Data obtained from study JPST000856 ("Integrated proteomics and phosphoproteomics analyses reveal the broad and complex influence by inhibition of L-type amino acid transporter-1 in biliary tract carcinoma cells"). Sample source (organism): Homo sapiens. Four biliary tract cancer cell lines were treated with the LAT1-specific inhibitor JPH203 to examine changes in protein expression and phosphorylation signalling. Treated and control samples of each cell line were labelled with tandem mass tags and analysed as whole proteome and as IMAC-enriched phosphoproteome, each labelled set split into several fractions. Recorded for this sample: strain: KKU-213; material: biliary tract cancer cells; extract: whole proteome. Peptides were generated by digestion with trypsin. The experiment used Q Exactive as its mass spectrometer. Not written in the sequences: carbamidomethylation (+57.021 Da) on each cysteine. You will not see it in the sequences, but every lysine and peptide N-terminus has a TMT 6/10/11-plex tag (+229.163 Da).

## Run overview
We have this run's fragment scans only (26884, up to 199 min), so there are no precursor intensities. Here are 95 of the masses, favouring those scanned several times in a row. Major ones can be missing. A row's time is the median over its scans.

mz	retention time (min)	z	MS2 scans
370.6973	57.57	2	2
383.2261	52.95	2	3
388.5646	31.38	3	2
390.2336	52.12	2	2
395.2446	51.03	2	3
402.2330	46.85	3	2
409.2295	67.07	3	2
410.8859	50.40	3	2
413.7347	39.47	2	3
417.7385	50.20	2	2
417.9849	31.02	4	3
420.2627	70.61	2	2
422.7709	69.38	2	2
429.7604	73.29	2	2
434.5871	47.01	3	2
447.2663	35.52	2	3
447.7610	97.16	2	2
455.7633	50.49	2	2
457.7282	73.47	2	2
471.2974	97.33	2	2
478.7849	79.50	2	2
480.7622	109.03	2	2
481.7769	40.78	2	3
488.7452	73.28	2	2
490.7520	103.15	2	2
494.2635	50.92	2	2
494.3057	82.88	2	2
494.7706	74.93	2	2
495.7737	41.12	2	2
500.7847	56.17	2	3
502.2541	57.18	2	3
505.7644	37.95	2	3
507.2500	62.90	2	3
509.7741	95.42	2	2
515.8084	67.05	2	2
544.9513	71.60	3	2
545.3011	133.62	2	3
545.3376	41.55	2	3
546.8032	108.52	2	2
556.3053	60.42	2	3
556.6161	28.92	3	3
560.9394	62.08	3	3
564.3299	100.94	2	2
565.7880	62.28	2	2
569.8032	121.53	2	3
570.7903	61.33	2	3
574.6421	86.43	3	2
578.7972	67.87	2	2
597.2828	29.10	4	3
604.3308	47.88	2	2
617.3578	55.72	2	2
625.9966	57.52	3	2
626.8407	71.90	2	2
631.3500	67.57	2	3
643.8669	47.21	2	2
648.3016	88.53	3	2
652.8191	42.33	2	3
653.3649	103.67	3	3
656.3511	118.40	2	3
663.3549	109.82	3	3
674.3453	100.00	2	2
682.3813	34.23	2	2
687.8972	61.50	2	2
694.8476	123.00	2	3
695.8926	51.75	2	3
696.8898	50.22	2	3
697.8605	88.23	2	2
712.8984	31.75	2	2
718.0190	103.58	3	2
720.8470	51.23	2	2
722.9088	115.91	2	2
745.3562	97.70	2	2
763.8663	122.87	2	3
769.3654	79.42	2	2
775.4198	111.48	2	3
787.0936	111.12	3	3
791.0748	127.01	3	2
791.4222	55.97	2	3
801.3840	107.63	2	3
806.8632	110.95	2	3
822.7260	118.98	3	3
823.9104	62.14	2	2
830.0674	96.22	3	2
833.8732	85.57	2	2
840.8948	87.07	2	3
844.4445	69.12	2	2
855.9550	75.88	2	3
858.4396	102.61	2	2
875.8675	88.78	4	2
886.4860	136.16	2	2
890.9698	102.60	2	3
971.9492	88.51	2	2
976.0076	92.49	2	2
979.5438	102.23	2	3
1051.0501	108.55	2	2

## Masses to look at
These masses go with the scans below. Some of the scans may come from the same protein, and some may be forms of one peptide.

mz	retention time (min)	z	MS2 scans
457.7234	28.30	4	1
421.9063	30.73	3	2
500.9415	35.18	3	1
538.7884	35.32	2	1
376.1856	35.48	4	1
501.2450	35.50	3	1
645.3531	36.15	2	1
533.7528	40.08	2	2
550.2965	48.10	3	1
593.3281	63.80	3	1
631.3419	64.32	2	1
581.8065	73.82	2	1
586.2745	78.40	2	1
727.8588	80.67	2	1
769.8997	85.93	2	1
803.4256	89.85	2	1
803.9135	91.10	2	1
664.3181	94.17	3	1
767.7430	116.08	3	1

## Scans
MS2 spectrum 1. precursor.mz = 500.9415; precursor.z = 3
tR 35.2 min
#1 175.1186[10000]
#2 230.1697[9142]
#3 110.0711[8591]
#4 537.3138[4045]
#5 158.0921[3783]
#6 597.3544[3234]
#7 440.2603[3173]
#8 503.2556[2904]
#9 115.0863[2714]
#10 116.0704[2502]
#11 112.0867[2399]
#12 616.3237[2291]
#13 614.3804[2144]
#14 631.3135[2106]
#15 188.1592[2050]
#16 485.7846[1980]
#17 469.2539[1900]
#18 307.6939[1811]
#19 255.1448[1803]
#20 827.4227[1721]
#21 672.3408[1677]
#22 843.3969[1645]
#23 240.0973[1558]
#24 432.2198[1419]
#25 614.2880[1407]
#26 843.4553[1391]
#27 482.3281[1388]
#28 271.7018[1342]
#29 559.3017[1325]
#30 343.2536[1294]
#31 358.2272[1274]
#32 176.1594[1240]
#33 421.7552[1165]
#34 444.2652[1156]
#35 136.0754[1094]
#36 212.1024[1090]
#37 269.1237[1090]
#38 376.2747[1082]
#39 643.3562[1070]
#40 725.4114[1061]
Likeliest peptide: LRDQQQAQER, probability 99%
Source protein: Caspase recruitment domain-containing protein 10 (CARD10, Q9BWT7)
Annotation:
* 175.1186 = y1 +R
* 432.2198 = y3 +QE
* 503.2556 = y4 +A
* 631.3135 = y5 +Q
* 343.2536 = b1 +L
* 614.3804 = b3 +RD
* 307.6939 = b3(2+)
* 158.0921 = y1-NH3
* 614.2880 = y5-NH3
* 482.3281 = b2-NH3
* 597.3544 = b3-NH3
* 725.4114 = b4-NH3
* 112.0867 = immonium R-NH3
* 230.1697 = tag ion

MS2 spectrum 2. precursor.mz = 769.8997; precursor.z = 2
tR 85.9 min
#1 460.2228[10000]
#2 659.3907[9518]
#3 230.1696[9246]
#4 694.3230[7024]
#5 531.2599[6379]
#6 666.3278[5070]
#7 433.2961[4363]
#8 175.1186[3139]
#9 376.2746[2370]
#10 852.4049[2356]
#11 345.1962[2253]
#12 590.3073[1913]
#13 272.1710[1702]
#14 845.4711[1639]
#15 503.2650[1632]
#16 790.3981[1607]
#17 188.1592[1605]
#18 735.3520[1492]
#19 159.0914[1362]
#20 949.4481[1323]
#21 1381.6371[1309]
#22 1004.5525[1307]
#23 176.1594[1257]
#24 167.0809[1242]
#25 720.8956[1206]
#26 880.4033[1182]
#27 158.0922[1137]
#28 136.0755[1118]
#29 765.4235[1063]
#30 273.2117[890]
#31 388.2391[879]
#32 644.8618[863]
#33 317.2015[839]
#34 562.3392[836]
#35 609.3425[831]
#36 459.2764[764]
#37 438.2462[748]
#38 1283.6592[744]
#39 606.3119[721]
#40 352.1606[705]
Likeliest peptide: DDAYWPEGK, probability 99%
Source protein: Scaffold attachment factor B2 (SAFB2, Q14151)
Annotation:
* 376.2746 = y1 +K
* 433.2961 = y2 +G
* 562.3392 = y3 +E
* 659.3907 = y4 +P
* 845.4711 = y5 +W
* 345.1962 = b1 +D
* 460.2228 = b2 +D
* 531.2599 = b3 +A
* 694.3230 = b4 +Y
* 880.4033 = b5 +W
* 317.2015 = a1
* 503.2650 = a3
* 666.3278 = a4
* 852.4049 = a5
* 136.0755 = immonium Y
* 159.0914 = immonium W
* 230.1696 = tag ion

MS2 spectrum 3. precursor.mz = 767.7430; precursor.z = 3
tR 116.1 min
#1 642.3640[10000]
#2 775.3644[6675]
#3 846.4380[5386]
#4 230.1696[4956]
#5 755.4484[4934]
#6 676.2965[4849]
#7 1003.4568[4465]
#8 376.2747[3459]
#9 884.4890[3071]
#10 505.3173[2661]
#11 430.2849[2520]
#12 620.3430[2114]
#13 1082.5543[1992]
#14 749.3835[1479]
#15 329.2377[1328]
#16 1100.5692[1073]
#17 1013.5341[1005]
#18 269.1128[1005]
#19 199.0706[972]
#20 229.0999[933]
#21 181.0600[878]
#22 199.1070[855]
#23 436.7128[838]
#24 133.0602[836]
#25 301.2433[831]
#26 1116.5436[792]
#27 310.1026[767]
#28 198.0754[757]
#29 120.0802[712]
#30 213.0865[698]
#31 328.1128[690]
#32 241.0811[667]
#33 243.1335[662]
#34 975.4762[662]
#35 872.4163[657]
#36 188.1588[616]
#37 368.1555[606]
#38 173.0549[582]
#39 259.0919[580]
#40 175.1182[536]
Likeliest peptide: VTPDIEESLLEPEN[Deamidated]EK, probability 99%
Source protein: Scaffold attachment factor B2 (SAFB2, Q14151)
Annotation:
* 376.2747 = y1 +K
* 505.3173 = y2 +E
* 620.3430 = y3 +N[Deamidated]
* 749.3835 = y4 +E
* 846.4380 = y5 +P
* 975.4762 = y6 +E
* 329.2377 = b1 +V
* 430.2849 = b2 +T
* 642.3640 = b4 +PD
* 755.4484 = b5 +I
* 884.4890 = b6 +E
* 1013.5341 = b7 +E
* 1100.5692 = b8 +S
* 1082.5543 = b8-H2O
* 301.2433 = a1
* 199.1070 = int TP
* 213.0865 = int PD
* 241.0811 = int EE-H2O
* 243.1335 = int IE
* 259.0919 = int EE
* 230.1696 = tag ion

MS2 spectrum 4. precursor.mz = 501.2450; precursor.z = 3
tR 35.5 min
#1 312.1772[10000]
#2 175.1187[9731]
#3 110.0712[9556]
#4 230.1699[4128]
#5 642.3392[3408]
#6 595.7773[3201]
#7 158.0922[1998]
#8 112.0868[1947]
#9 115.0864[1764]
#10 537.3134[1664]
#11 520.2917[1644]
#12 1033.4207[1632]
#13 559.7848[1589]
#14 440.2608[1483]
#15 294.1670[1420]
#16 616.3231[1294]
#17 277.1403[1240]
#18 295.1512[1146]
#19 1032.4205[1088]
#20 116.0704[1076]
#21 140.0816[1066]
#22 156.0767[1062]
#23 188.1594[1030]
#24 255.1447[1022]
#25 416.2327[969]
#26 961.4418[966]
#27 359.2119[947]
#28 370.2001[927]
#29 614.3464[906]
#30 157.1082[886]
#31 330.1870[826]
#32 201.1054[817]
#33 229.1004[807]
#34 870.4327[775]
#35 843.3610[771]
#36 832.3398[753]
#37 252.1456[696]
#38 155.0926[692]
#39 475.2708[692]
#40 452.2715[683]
Likeliest peptide: EGSRPMMGDHR, probability 99%
Source protein: Scaffold attachment factor B2 (SAFB2, Q14151)
Annotation:
* 175.1187 = y1 +R
* 312.1772 = y2 +H
* 843.3610 = y7
* 359.2119 = b1 +E
* 416.2327 = b2 +G
* 330.1870 = b4(2+) +SR
* 595.7773 = b9(2+)
* 157.1082 = y1-H2O
* 158.0922 = y1-NH3
* 294.1670 = y2-H2O
* 295.1512 = y2-NH3
* 642.3392 = b4-NH3
* 370.2001 = b5-NH3(2+)
* 870.4327 = b6-NH3
* 475.2708 = a3
* 201.1054 = int PM-CO
* 229.1004 = int PM
* 110.0712 = immonium H
* 112.0868 = immonium R-NH3
* 230.1699 = tag ion

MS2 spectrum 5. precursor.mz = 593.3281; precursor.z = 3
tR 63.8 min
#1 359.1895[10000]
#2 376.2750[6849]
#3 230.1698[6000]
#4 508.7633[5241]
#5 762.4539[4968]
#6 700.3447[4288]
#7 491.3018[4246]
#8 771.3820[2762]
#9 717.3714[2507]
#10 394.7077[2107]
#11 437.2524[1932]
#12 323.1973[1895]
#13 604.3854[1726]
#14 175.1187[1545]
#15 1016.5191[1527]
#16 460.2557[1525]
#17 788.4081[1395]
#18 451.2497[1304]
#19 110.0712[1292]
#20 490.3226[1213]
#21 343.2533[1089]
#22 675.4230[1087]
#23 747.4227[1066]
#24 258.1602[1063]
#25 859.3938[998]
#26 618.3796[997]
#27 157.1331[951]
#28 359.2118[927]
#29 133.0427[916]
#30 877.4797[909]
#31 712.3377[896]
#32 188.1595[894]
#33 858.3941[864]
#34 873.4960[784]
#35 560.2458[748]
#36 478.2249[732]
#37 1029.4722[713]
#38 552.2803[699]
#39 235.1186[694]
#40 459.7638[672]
Likeliest peptide: ERSDALN[Deamidated]SAIDK, probability 99%
Source protein: Catenin alpha-1 (CTNNA1, P35221)
Annotation:
* 376.2750 = y1 +K
* 491.3018 = y2 +D
* 604.3854 = y3 +I
* 675.4230 = y4 +A
* 762.4539 = y5 +S
* 877.4797 = y6 +N[Deamidated]
* 359.2118 = b1 +E
* 258.1602 = b2(2+) +R
* 717.3714 = b4 +SD
* 359.1895 = b4(2+)
* 788.4081 = b5 +A
* 394.7077 = b5(2+)
* 451.2497 = b6(2+) +L
* 1016.5191 = b7 +N[Deamidated]
* 508.7633 = b7(2+)
* 552.2803 = b8(2+) +S
* 700.3447 = b4-NH3
* 771.3820 = b5-NH3
* 230.1698 = tag ion

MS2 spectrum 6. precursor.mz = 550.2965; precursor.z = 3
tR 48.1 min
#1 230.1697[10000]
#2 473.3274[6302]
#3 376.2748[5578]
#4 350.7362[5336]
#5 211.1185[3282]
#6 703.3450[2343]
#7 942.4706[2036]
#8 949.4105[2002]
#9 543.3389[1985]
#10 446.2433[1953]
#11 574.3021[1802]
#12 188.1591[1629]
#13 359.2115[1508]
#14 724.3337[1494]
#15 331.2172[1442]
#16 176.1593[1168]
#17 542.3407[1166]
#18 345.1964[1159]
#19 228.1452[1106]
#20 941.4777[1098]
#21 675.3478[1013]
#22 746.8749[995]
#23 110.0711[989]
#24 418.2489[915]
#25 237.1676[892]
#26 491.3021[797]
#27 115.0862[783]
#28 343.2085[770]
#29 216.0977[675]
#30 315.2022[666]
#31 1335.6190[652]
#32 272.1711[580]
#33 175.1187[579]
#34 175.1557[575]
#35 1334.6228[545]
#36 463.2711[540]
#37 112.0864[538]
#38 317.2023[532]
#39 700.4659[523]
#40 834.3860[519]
Likeliest peptide: ESQEMDARPK, probability 99%
Source protein: Adaptin ear-binding coat-associated protein 1 (NECAP1, Q8NC96)
Annotation:
* 376.2748 = y1 +K
* 473.3274 = y2 +P
* 237.1676 = y2(2+)
* 700.4659 = y4 +AR
* 350.7362 = y4(2+)
* 359.2115 = b1 +E
* 446.2433 = b2 +S
* 574.3021 = b3 +Q
* 703.3450 = b4 +E
* 834.3860 = b5 +M
* 949.4105 = b6 +D
* 331.2172 = a1
* 418.2489 = a2
* 675.3478 = a4
* 216.0977 = int SQ
* 228.1452 = int AR
* 112.0864 = immonium R-NH3
* 230.1697 = tag ion

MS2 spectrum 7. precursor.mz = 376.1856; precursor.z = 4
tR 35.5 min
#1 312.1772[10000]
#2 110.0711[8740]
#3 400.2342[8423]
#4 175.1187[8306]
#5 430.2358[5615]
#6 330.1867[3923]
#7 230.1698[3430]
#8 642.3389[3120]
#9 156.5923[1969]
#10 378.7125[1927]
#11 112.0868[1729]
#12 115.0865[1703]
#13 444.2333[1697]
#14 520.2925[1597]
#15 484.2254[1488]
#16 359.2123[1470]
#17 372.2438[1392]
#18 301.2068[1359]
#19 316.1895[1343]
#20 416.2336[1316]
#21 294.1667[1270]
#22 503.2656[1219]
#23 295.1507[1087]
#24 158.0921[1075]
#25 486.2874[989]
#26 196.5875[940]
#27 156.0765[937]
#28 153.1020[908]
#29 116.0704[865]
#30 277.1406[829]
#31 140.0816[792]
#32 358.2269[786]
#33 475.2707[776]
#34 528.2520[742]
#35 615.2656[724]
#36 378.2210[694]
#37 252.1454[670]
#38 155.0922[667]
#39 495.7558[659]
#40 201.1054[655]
The same neutral mass as scan 4, in a different charge state and at about the same time. The peaks in common include scan 4's b1, b2, b4(2+), y1 and y2.
Likeliest peptide: EGSRPMMGDHR, probability 99%
Source protein: Scaffold attachment factor B2 (SAFB2, Q14151)
Annotation:
* 175.1187 = y1 +R
* 312.1772 = y2 +H
* 156.5923 = y2(2+)
* 484.2254 = y4 +GD
* 615.2656 = y5 +M
* 359.2123 = b1 +E
* 416.2336 = b2 +G
* 503.2656 = b3 +S
* 330.1867 = b4(2+) +R
* 378.7125 = b5(2+) +P
* 444.2333 = b6(2+) +M
* 158.0921 = y1-NH3
* 294.1667 = y2-H2O
* 295.1507 = y2-NH3
* 642.3389 = b4-NH3
* 475.2707 = a3
* 110.0711 = immonium H
* 112.0868 = immonium R-NH3
* 230.1698 = tag ion

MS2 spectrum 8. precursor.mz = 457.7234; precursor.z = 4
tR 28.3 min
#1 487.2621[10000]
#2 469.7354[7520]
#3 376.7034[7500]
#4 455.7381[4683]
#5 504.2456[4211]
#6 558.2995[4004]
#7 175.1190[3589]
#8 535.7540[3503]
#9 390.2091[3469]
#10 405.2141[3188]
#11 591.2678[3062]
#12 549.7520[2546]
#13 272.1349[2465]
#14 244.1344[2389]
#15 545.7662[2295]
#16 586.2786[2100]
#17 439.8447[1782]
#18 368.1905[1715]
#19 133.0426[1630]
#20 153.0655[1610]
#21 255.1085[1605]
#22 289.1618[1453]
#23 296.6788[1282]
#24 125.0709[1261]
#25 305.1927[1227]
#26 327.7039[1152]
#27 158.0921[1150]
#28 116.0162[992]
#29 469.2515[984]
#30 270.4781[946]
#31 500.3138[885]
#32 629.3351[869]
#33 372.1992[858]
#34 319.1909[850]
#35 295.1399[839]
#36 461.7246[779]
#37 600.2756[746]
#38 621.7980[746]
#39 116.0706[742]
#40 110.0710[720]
Likeliest peptide: RNHDGECTAAPTNR, probability 99%
Source protein: Nuclear pore complex protein Nup160 (NUP160, Q12769)
Annotation:
* 175.1190 = y1 +R
* 289.1618 = y2 +N
* 390.2091 = y3 +T
* 487.2621 = y4 +P
* 244.1344 = y4(2+)
* 558.2995 = y5 +A
* 629.3351 = y6 +A
* 500.3138 = b2 +RN
* 319.1909 = b3(2+) +H
* 376.7034 = b4(2+) +D
* 405.2141 = b5(2+) +G
* 270.4781 = b5(3+)
* 469.7354 = b6(2+) +E
* 549.7520 = b7(2+) +C
* 600.2756 = b8(2+) +T
* 158.0921 = y1-NH3
* 272.1349 = y2-NH3
* 372.1992 = y3-H2O
* 469.2515 = y4-H2O
* 368.1905 = b4-NH3(2+)
* 591.2678 = b8-H2O(2+)
* 110.0710 = immonium H
* 133.0426 = immonium C(cam)

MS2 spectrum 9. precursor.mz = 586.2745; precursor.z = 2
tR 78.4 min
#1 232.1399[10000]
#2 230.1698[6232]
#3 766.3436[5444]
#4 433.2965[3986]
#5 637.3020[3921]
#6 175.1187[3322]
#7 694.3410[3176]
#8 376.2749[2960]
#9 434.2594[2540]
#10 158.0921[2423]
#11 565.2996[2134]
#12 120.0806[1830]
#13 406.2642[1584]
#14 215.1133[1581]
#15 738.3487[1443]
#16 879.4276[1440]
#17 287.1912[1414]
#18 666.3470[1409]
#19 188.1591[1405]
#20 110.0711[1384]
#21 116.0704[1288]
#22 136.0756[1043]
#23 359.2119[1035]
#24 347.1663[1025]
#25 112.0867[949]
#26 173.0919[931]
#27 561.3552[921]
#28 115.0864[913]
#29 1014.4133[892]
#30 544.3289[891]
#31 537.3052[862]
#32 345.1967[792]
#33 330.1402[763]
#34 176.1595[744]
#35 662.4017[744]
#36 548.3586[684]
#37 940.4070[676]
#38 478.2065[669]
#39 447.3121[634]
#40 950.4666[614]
Likeliest peptide: GFMEMN[Deamidated]GR, probability 99%
Source protein: Lipid droplet-regulating VLDL assembly factor AUP1 (AUP1, Q9Y679)
Annotation:
* 175.1187 = y1 +R
* 232.1399 = y2 +G
* 347.1663 = y3 +N[Deamidated]
* 478.2065 = y4 +M
* 287.1912 = b1 +G
* 434.2594 = b2 +F
* 565.2996 = b3 +M
* 694.3410 = b4 +E
* 940.4070 = b6 +MN[Deamidated]
* 158.0921 = y1-NH3
* 215.1133 = y2-NH3
* 330.1402 = y3-NH3
* 406.2642 = a2
* 537.3052 = a3
* 666.3470 = a4
* 112.0867 = immonium R-NH3
* 120.0806 = immonium F
* 230.1698 = tag ion

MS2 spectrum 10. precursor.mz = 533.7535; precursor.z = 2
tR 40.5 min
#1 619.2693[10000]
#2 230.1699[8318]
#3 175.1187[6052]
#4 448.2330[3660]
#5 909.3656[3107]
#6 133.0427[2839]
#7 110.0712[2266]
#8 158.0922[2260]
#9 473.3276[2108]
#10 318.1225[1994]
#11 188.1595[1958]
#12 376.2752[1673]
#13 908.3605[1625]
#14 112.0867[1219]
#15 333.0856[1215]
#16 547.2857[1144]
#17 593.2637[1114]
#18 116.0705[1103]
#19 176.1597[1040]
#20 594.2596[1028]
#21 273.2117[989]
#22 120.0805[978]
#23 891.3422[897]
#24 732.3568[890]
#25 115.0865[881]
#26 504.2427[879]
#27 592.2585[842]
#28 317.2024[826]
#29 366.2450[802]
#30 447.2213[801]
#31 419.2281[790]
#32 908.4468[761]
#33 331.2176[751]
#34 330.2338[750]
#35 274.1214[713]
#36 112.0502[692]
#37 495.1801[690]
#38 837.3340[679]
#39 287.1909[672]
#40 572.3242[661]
Likeliest peptide: GCGDLCR, probability 99%
Source protein: Ribonuclease inhibitor (RNH1, P13489)
Annotation:
* 175.1187 = y1 +R
* 448.2330 = y3 +LC
* 287.1909 = b1 +G
* 447.2213 = b2 +C
* 504.2427 = b3 +G
* 619.2693 = b4 +D
* 732.3568 = b5 +L
* 158.0922 = y1-NH3
* 318.1225 = y2-NH3
* 419.2281 = a2
* 333.0856 = int CGD
* 112.0867 = immonium R-NH3
* 133.0427 = immonium C(cam)
* 230.1699 = tag ion

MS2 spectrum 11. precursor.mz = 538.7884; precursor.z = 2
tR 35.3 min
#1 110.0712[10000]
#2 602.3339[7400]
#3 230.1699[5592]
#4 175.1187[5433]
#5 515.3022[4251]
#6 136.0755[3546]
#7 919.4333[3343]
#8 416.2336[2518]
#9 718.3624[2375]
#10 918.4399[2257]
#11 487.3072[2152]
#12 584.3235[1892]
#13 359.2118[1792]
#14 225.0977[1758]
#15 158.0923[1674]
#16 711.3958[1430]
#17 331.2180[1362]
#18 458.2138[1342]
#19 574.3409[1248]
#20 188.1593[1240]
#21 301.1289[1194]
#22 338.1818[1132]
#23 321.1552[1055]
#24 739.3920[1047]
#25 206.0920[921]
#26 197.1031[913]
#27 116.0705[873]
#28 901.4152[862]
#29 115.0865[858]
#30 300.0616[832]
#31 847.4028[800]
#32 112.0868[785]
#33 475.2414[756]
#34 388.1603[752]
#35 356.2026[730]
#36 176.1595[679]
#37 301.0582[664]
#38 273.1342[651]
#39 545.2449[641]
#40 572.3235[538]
Likeliest peptide: EGVSHYR, probability 99%
Source protein: GPI-anchor transamidase component PIGT (PIGT, Q969N2)
Annotation:
* 175.1187 = y1 +R
* 338.1818 = y2 +Y
* 475.2414 = y3 +H
* 718.3624 = y6 +GVS
* 359.2118 = b1 +E
* 416.2336 = b2 +G
* 515.3022 = b3 +V
* 602.3339 = b4 +S
* 739.3920 = b5 +H
* 158.0923 = y1-NH3
* 321.1552 = y2-NH3
* 458.2138 = y3-NH3
* 545.2449 = y4-NH3
* 584.3235 = b4-H2O
* 331.2180 = a1
* 487.3072 = a3
* 574.3409 = a4
* 711.3958 = a5
* 197.1031 = int SH-CO
* 225.0977 = int SH
* 273.1342 = int HY-CO
* 301.1289 = int HY
* 388.1603 = int SHY
* 110.0712 = immonium H
* 112.0868 = immonium R-NH3
* 136.0755 = immonium Y
* 230.1699 = tag ion

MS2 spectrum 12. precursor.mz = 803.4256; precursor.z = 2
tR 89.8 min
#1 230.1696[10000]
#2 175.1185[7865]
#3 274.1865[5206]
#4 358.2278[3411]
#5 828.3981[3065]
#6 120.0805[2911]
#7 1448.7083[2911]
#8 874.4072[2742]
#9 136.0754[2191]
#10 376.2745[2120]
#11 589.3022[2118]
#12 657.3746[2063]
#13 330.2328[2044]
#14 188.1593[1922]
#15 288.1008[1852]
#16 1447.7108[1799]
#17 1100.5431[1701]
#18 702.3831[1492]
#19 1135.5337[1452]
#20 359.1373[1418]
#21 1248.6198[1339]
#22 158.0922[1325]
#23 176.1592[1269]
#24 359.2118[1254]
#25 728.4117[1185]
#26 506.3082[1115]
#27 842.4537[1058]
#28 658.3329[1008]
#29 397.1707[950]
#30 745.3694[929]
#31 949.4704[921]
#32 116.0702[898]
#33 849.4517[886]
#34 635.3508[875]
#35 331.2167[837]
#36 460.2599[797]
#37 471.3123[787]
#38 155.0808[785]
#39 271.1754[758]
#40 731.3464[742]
Likeliest peptide: QLGEANEEFALR, probability 99%
Source protein: Lipid droplet-regulating VLDL assembly factor AUP1 (AUP1, Q9Y679)
Annotation:
* 175.1185 = y1 +R
* 506.3082 = y4 +FAL
* 635.3508 = y5 +E
* 949.4704 = y8 +ANE
* 1135.5337 = y10 +GE
* 1248.6198 = y11 +L
* 358.2278 = b1 +Q
* 471.3123 = b2 +L
* 657.3746 = b4 +GE
* 728.4117 = b5 +A
* 842.4537 = b6 +N
* 1100.5431 = b8 +EE
* 158.0922 = y1-NH3
* 271.1754 = y2-NH3
* 330.2328 = a1
* 120.0805 = immonium F
* 230.1696 = tag ion

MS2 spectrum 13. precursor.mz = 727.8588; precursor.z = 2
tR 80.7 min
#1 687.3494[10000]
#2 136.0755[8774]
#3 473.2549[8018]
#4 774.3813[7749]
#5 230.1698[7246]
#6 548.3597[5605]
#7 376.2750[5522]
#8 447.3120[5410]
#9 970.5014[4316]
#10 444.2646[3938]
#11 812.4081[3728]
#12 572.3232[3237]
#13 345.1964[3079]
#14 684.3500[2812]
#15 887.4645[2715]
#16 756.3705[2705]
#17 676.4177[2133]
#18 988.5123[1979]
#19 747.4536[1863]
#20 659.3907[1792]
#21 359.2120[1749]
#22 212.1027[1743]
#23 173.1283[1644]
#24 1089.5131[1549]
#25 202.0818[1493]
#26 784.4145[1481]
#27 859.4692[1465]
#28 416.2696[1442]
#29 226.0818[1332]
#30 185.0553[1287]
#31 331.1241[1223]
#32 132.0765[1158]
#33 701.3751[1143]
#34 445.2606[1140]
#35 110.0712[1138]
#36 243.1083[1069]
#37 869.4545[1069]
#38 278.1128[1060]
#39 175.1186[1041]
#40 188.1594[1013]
Likeliest peptide: ENPNQYNYIA, probability 75%
Source protein: Cullin-4B (CUL4B, Q13620), if the peptide is right
Annotation:
* 359.2120 = b1 +E
* 473.2549 = b2 +N
* 684.3500 = b4 +PN
* 812.4081 = b5 +Q
* 1089.5131 = b7 +YN
* 445.2606 = a2
* 784.4145 = a5
* 136.0755 = immonium Y
* 230.1698 = tag ion

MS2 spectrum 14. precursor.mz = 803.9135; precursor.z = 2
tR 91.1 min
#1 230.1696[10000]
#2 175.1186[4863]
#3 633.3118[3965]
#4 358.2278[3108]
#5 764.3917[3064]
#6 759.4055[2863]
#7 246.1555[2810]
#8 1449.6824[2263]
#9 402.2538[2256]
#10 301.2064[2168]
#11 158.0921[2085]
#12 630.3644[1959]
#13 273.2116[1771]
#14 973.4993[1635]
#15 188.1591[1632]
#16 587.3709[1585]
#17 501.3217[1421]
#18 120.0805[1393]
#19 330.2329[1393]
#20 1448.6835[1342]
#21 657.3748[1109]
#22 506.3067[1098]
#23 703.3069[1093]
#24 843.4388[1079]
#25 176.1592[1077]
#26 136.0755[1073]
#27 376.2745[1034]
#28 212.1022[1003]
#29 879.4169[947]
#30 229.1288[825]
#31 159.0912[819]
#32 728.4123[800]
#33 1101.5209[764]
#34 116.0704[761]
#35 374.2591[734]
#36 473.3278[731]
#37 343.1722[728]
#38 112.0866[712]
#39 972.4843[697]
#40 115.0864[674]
Compared with scan 12, the neutral mass is about 0.98 Da heavier. Recurring here: that scan's b1, b4, b5, y1 and y4. Shifted by that mass: that scan's b6 to 843.4388, b8 to 1101.5209.
Likeliest peptide: QLGEAN[Deamidated]EEFALR, probability 95%
Source protein: Lipid droplet-regulating VLDL assembly factor AUP1 (AUP1, Q9Y679)
Annotation:
* 175.1186 = y1 +R
* 506.3067 = y4 +FAL
* 764.3917 = y6 +EE
* 879.4169 = y7 +N[Deamidated]
* 358.2278 = b1 +Q
* 657.3748 = b4 +LGE
* 728.4123 = b5 +A
* 843.4388 = b6 +N[Deamidated]
* 972.4843 = b7 +E
* 1101.5209 = b8 +E
* 158.0921 = y1-NH3
* 330.2329 = a1
* 112.0866 = immonium R-NH3
* 120.0805 = immonium F
* 230.1696 = tag ion

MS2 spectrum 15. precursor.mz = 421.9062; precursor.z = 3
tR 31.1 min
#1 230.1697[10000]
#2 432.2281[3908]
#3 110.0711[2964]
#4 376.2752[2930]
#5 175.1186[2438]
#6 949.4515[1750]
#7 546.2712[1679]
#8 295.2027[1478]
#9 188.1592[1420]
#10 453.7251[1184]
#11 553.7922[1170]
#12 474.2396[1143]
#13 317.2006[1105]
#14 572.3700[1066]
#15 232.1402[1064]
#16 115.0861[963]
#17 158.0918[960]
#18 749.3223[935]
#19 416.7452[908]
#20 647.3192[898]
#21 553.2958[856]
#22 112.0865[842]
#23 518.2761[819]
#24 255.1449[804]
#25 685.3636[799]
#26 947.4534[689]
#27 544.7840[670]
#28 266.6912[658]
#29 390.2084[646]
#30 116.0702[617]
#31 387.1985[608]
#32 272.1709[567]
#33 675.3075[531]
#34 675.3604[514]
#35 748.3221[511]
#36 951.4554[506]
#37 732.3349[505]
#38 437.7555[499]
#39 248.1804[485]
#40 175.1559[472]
Likeliest peptide: SDNEGRK, probability 99%
Source protein: Arginine/serine-rich coiled-coil protein 2 (RSRC2, Q7L4I2)
Annotation:
* 376.2752 = y1 +K
* 266.6912 = y2(2+) +R
* 295.2027 = y3(2+) +G
* 416.7452 = y5(2+) +NE
* 317.2006 = b1 +S
* 432.2281 = b2 +D
* 546.2712 = b3 +N
* 675.3075 = b4 +E
* 732.3349 = b5 +G
* 572.3700 = y3-NH3
* 518.2761 = a3
* 647.3192 = a4
* 112.0865 = immonium R-NH3
* 230.1697 = tag ion

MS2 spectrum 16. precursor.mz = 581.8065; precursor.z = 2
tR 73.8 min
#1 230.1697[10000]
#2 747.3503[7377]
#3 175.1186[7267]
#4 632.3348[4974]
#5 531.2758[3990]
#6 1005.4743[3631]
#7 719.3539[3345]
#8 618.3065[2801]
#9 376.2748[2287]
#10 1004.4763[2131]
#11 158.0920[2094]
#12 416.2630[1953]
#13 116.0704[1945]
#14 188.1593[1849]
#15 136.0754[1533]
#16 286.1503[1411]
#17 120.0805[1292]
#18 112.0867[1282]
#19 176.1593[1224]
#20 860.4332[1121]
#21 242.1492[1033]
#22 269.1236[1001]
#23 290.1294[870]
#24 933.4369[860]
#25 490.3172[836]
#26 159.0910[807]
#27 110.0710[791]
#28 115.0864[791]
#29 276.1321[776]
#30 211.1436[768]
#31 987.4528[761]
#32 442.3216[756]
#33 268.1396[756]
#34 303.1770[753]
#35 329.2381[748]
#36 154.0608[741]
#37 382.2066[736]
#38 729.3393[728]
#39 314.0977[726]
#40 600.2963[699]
Likeliest peptide: WDSELQR, probability 98%
Source protein: GPI-anchor transamidase component PIGT (PIGT, Q969N2)
Annotation:
* 175.1186 = y1 +R
* 303.1770 = y2 +Q
* 416.2630 = y3 +L
* 632.3348 = y5 +SE
* 531.2758 = b2 +WD
* 618.3065 = b3 +S
* 747.3503 = b4 +E
* 860.4332 = b5 +L
* 158.0920 = y1-NH3
* 286.1503 = y2-NH3
* 600.2963 = b3-H2O
* 729.3393 = b4-H2O
* 719.3539 = a4
* 242.1492 = int LQ
* 112.0867 = immonium R-NH3
* 159.0910 = immonium W
* 230.1697 = tag ion

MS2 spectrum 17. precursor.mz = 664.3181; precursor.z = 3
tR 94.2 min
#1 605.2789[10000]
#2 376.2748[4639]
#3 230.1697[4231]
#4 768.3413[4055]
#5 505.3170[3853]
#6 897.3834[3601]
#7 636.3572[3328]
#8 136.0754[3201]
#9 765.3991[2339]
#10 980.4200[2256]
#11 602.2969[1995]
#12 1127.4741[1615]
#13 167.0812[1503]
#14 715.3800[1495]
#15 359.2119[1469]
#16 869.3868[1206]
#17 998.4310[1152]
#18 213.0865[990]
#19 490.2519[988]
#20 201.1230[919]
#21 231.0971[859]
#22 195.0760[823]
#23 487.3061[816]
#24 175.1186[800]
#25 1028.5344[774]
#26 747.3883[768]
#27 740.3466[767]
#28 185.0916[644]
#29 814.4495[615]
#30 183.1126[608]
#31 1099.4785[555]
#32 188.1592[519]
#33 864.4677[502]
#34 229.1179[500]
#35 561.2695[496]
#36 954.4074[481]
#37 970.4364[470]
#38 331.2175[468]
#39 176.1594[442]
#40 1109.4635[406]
Likeliest peptide: EMDYETEVEMEK, probability 99%
Source protein: Nuclear pore complex protein Nup160 (NUP160, Q12769)
Annotation:
* 376.2748 = y1 +K
* 505.3170 = y2 +E
* 636.3572 = y3 +M
* 765.3991 = y4 +E
* 864.4677 = y5 +V
* 359.2119 = b1 +E
* 490.2519 = b2 +M
* 605.2789 = b3 +D
* 768.3413 = b4 +Y
* 897.3834 = b5 +E
* 998.4310 = b6 +T
* 1127.4741 = b7 +E
* 487.3061 = y2-H2O
* 747.3883 = y4-H2O
* 980.4200 = b6-H2O
* 1109.4635 = b7-H2O
* 331.2175 = a1
* 740.3466 = a4
* 869.3868 = a5
* 970.4364 = a6
* 1099.4785 = a7
* 201.1230 = int EV-CO
* 213.0865 = int ET-H2O
* 229.1179 = int EV
* 231.0971 = int ET
* 136.0754 = immonium Y
* 230.1697 = tag ion

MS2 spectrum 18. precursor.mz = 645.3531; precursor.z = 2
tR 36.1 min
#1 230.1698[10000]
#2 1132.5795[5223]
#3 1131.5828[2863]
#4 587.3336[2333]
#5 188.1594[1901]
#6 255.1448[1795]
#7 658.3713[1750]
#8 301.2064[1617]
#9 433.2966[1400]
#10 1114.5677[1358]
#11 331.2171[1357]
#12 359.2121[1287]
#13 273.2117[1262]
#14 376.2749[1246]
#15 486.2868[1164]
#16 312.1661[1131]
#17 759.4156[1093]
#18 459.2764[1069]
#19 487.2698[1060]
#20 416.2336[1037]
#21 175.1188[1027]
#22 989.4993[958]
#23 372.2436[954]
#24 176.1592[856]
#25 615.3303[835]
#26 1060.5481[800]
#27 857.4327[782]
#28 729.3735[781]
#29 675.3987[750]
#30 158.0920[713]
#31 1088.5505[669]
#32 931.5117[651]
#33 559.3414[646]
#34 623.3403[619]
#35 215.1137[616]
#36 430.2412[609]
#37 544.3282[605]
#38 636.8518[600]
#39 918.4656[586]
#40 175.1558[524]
Likeliest peptide: AANTATTTGPR, probability 99%
Source protein: Centrosomal protein of 170 kDa protein B (CEP170B, Q9Y4F5)
Annotation:
* 175.1188 = y1 +R
* 430.2412 = y4 +TGP
* 918.4656 = y9
* 989.4993 = y10 +A
* 301.2064 = b1 +A
* 372.2436 = b2 +A
* 486.2868 = b3 +N
* 587.3336 = b4 +T
* 658.3713 = b5 +A
* 759.4156 = b6 +T
* 158.0920 = y1-NH3
* 255.1448 = y2-NH3
* 312.1661 = y3-NH3
* 273.2117 = a1
* 559.3414 = a4
* 230.1698 = tag ion

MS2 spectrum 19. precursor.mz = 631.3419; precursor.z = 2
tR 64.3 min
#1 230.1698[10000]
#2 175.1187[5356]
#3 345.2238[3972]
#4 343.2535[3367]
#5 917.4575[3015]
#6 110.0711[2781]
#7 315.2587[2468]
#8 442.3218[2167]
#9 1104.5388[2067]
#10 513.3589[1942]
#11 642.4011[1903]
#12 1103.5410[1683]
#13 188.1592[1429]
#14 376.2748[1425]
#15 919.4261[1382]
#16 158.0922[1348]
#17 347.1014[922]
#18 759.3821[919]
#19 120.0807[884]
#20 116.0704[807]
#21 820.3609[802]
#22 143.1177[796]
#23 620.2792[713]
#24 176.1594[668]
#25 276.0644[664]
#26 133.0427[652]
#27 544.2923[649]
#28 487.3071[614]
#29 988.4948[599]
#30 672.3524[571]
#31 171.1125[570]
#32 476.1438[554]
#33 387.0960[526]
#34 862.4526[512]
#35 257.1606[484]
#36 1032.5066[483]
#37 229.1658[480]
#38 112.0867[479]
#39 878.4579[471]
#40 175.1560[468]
Likeliest peptide: IVAECN[Deamidated]AVR, probability 99%
Source protein: Catenin alpha-1 (CTNNA1, P35221) (or a close relative)
Annotation:
* 175.1187 = y1 +R
* 345.2238 = y3 +AV
* 620.2792 = y5 +CN[Deamidated]
* 820.3609 = y7 +AE
* 919.4261 = y8 +V
* 343.2535 = b1 +I
* 442.3218 = b2 +V
* 513.3589 = b3 +A
* 642.4011 = b4 +E
* 917.4575 = b6 +CN[Deamidated]
* 988.4948 = b7 +A
* 158.0922 = y1-NH3
* 257.1606 = y2-NH3
* 315.2587 = a1
* 143.1177 = int VA-CO
* 171.1125 = int VA
* 276.0644 = int CN[Deamidated]
* 347.1014 = int CN[Deamidated]A
* 476.1438 = int AECN[Deamidated]
* 112.0867 = immonium R-NH3
* 133.0427 = immonium C(cam)
* 230.1698 = tag ion

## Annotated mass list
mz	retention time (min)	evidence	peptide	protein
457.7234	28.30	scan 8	RNHDGECTAAPTNR	NUP160
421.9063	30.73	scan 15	SDNEGRK	RSRC2
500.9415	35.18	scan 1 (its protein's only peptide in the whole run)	LRDQQQAQER	CARD10 (rests on one peptide)
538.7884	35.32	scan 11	EGVSHYR	PIGT
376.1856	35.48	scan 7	EGSRPMMGDHR	SAFB2
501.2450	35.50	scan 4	EGSRPMMGDHR	SAFB2
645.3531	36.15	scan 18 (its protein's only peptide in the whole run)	AANTATTTGPR	CEP170B (rests on one peptide)
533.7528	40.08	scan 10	GCGDLCR	RNH1
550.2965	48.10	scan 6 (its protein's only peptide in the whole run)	ESQEMDARPK	NECAP1 (rests on one peptide)
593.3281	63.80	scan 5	ERSDALN[Deamidated]SAIDK	CTNNA1
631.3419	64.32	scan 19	IVAECN[Deamidated]AVR	CTNNA1 (or a close relative)
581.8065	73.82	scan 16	WDSELQR	PIGT
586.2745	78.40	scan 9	GFMEMN[Deamidated]GR	AUP1
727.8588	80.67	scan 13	ENPNQYNYIA (uncertain)	CUL4B, if the peptide is right
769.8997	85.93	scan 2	DDAYWPEGK	SAFB2
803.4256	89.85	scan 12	QLGEANEEFALR	AUP1
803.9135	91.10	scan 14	QLGEAN[Deamidated]EEFALR	AUP1
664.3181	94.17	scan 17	EMDYETEVEMEK	NUP160
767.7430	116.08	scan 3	VTPDIEESLLEPEN[Deamidated]EK	SAFB2

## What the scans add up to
- Scans 2, 3, 4 and 7: 3 peptides of Scaffold attachment factor B2 (SAFB2, Q14151). These scans cover residues 200-215, 738-746 and 785-795 of its 953 residues.
- Scans 5 and 19: 2 peptides of Catenin alpha-1 (CTNNA1, P35221). These scans cover residues 333-341 and 359-370 of its 906 residues. 1 of the peptides could also come from a close relative.
- Scans 8 and 17: 2 peptides of Nuclear pore complex protein Nup160 (NUP160, Q12769). These scans cover residues 678-689 and 1160-1173 of its 1436 residues.
- Scans 9, 12 and 14: 2 peptides of Lipid droplet-regulating VLDL assembly factor AUP1 (AUP1, Q9Y679). These scans cover residues 128-135 and 232-243 of its 410 residues.
- Scans 11 and 16: 2 peptides of GPI-anchor transamidase component PIGT (PIGT, Q969N2). These scans cover residues 54-67 of its 578 residues.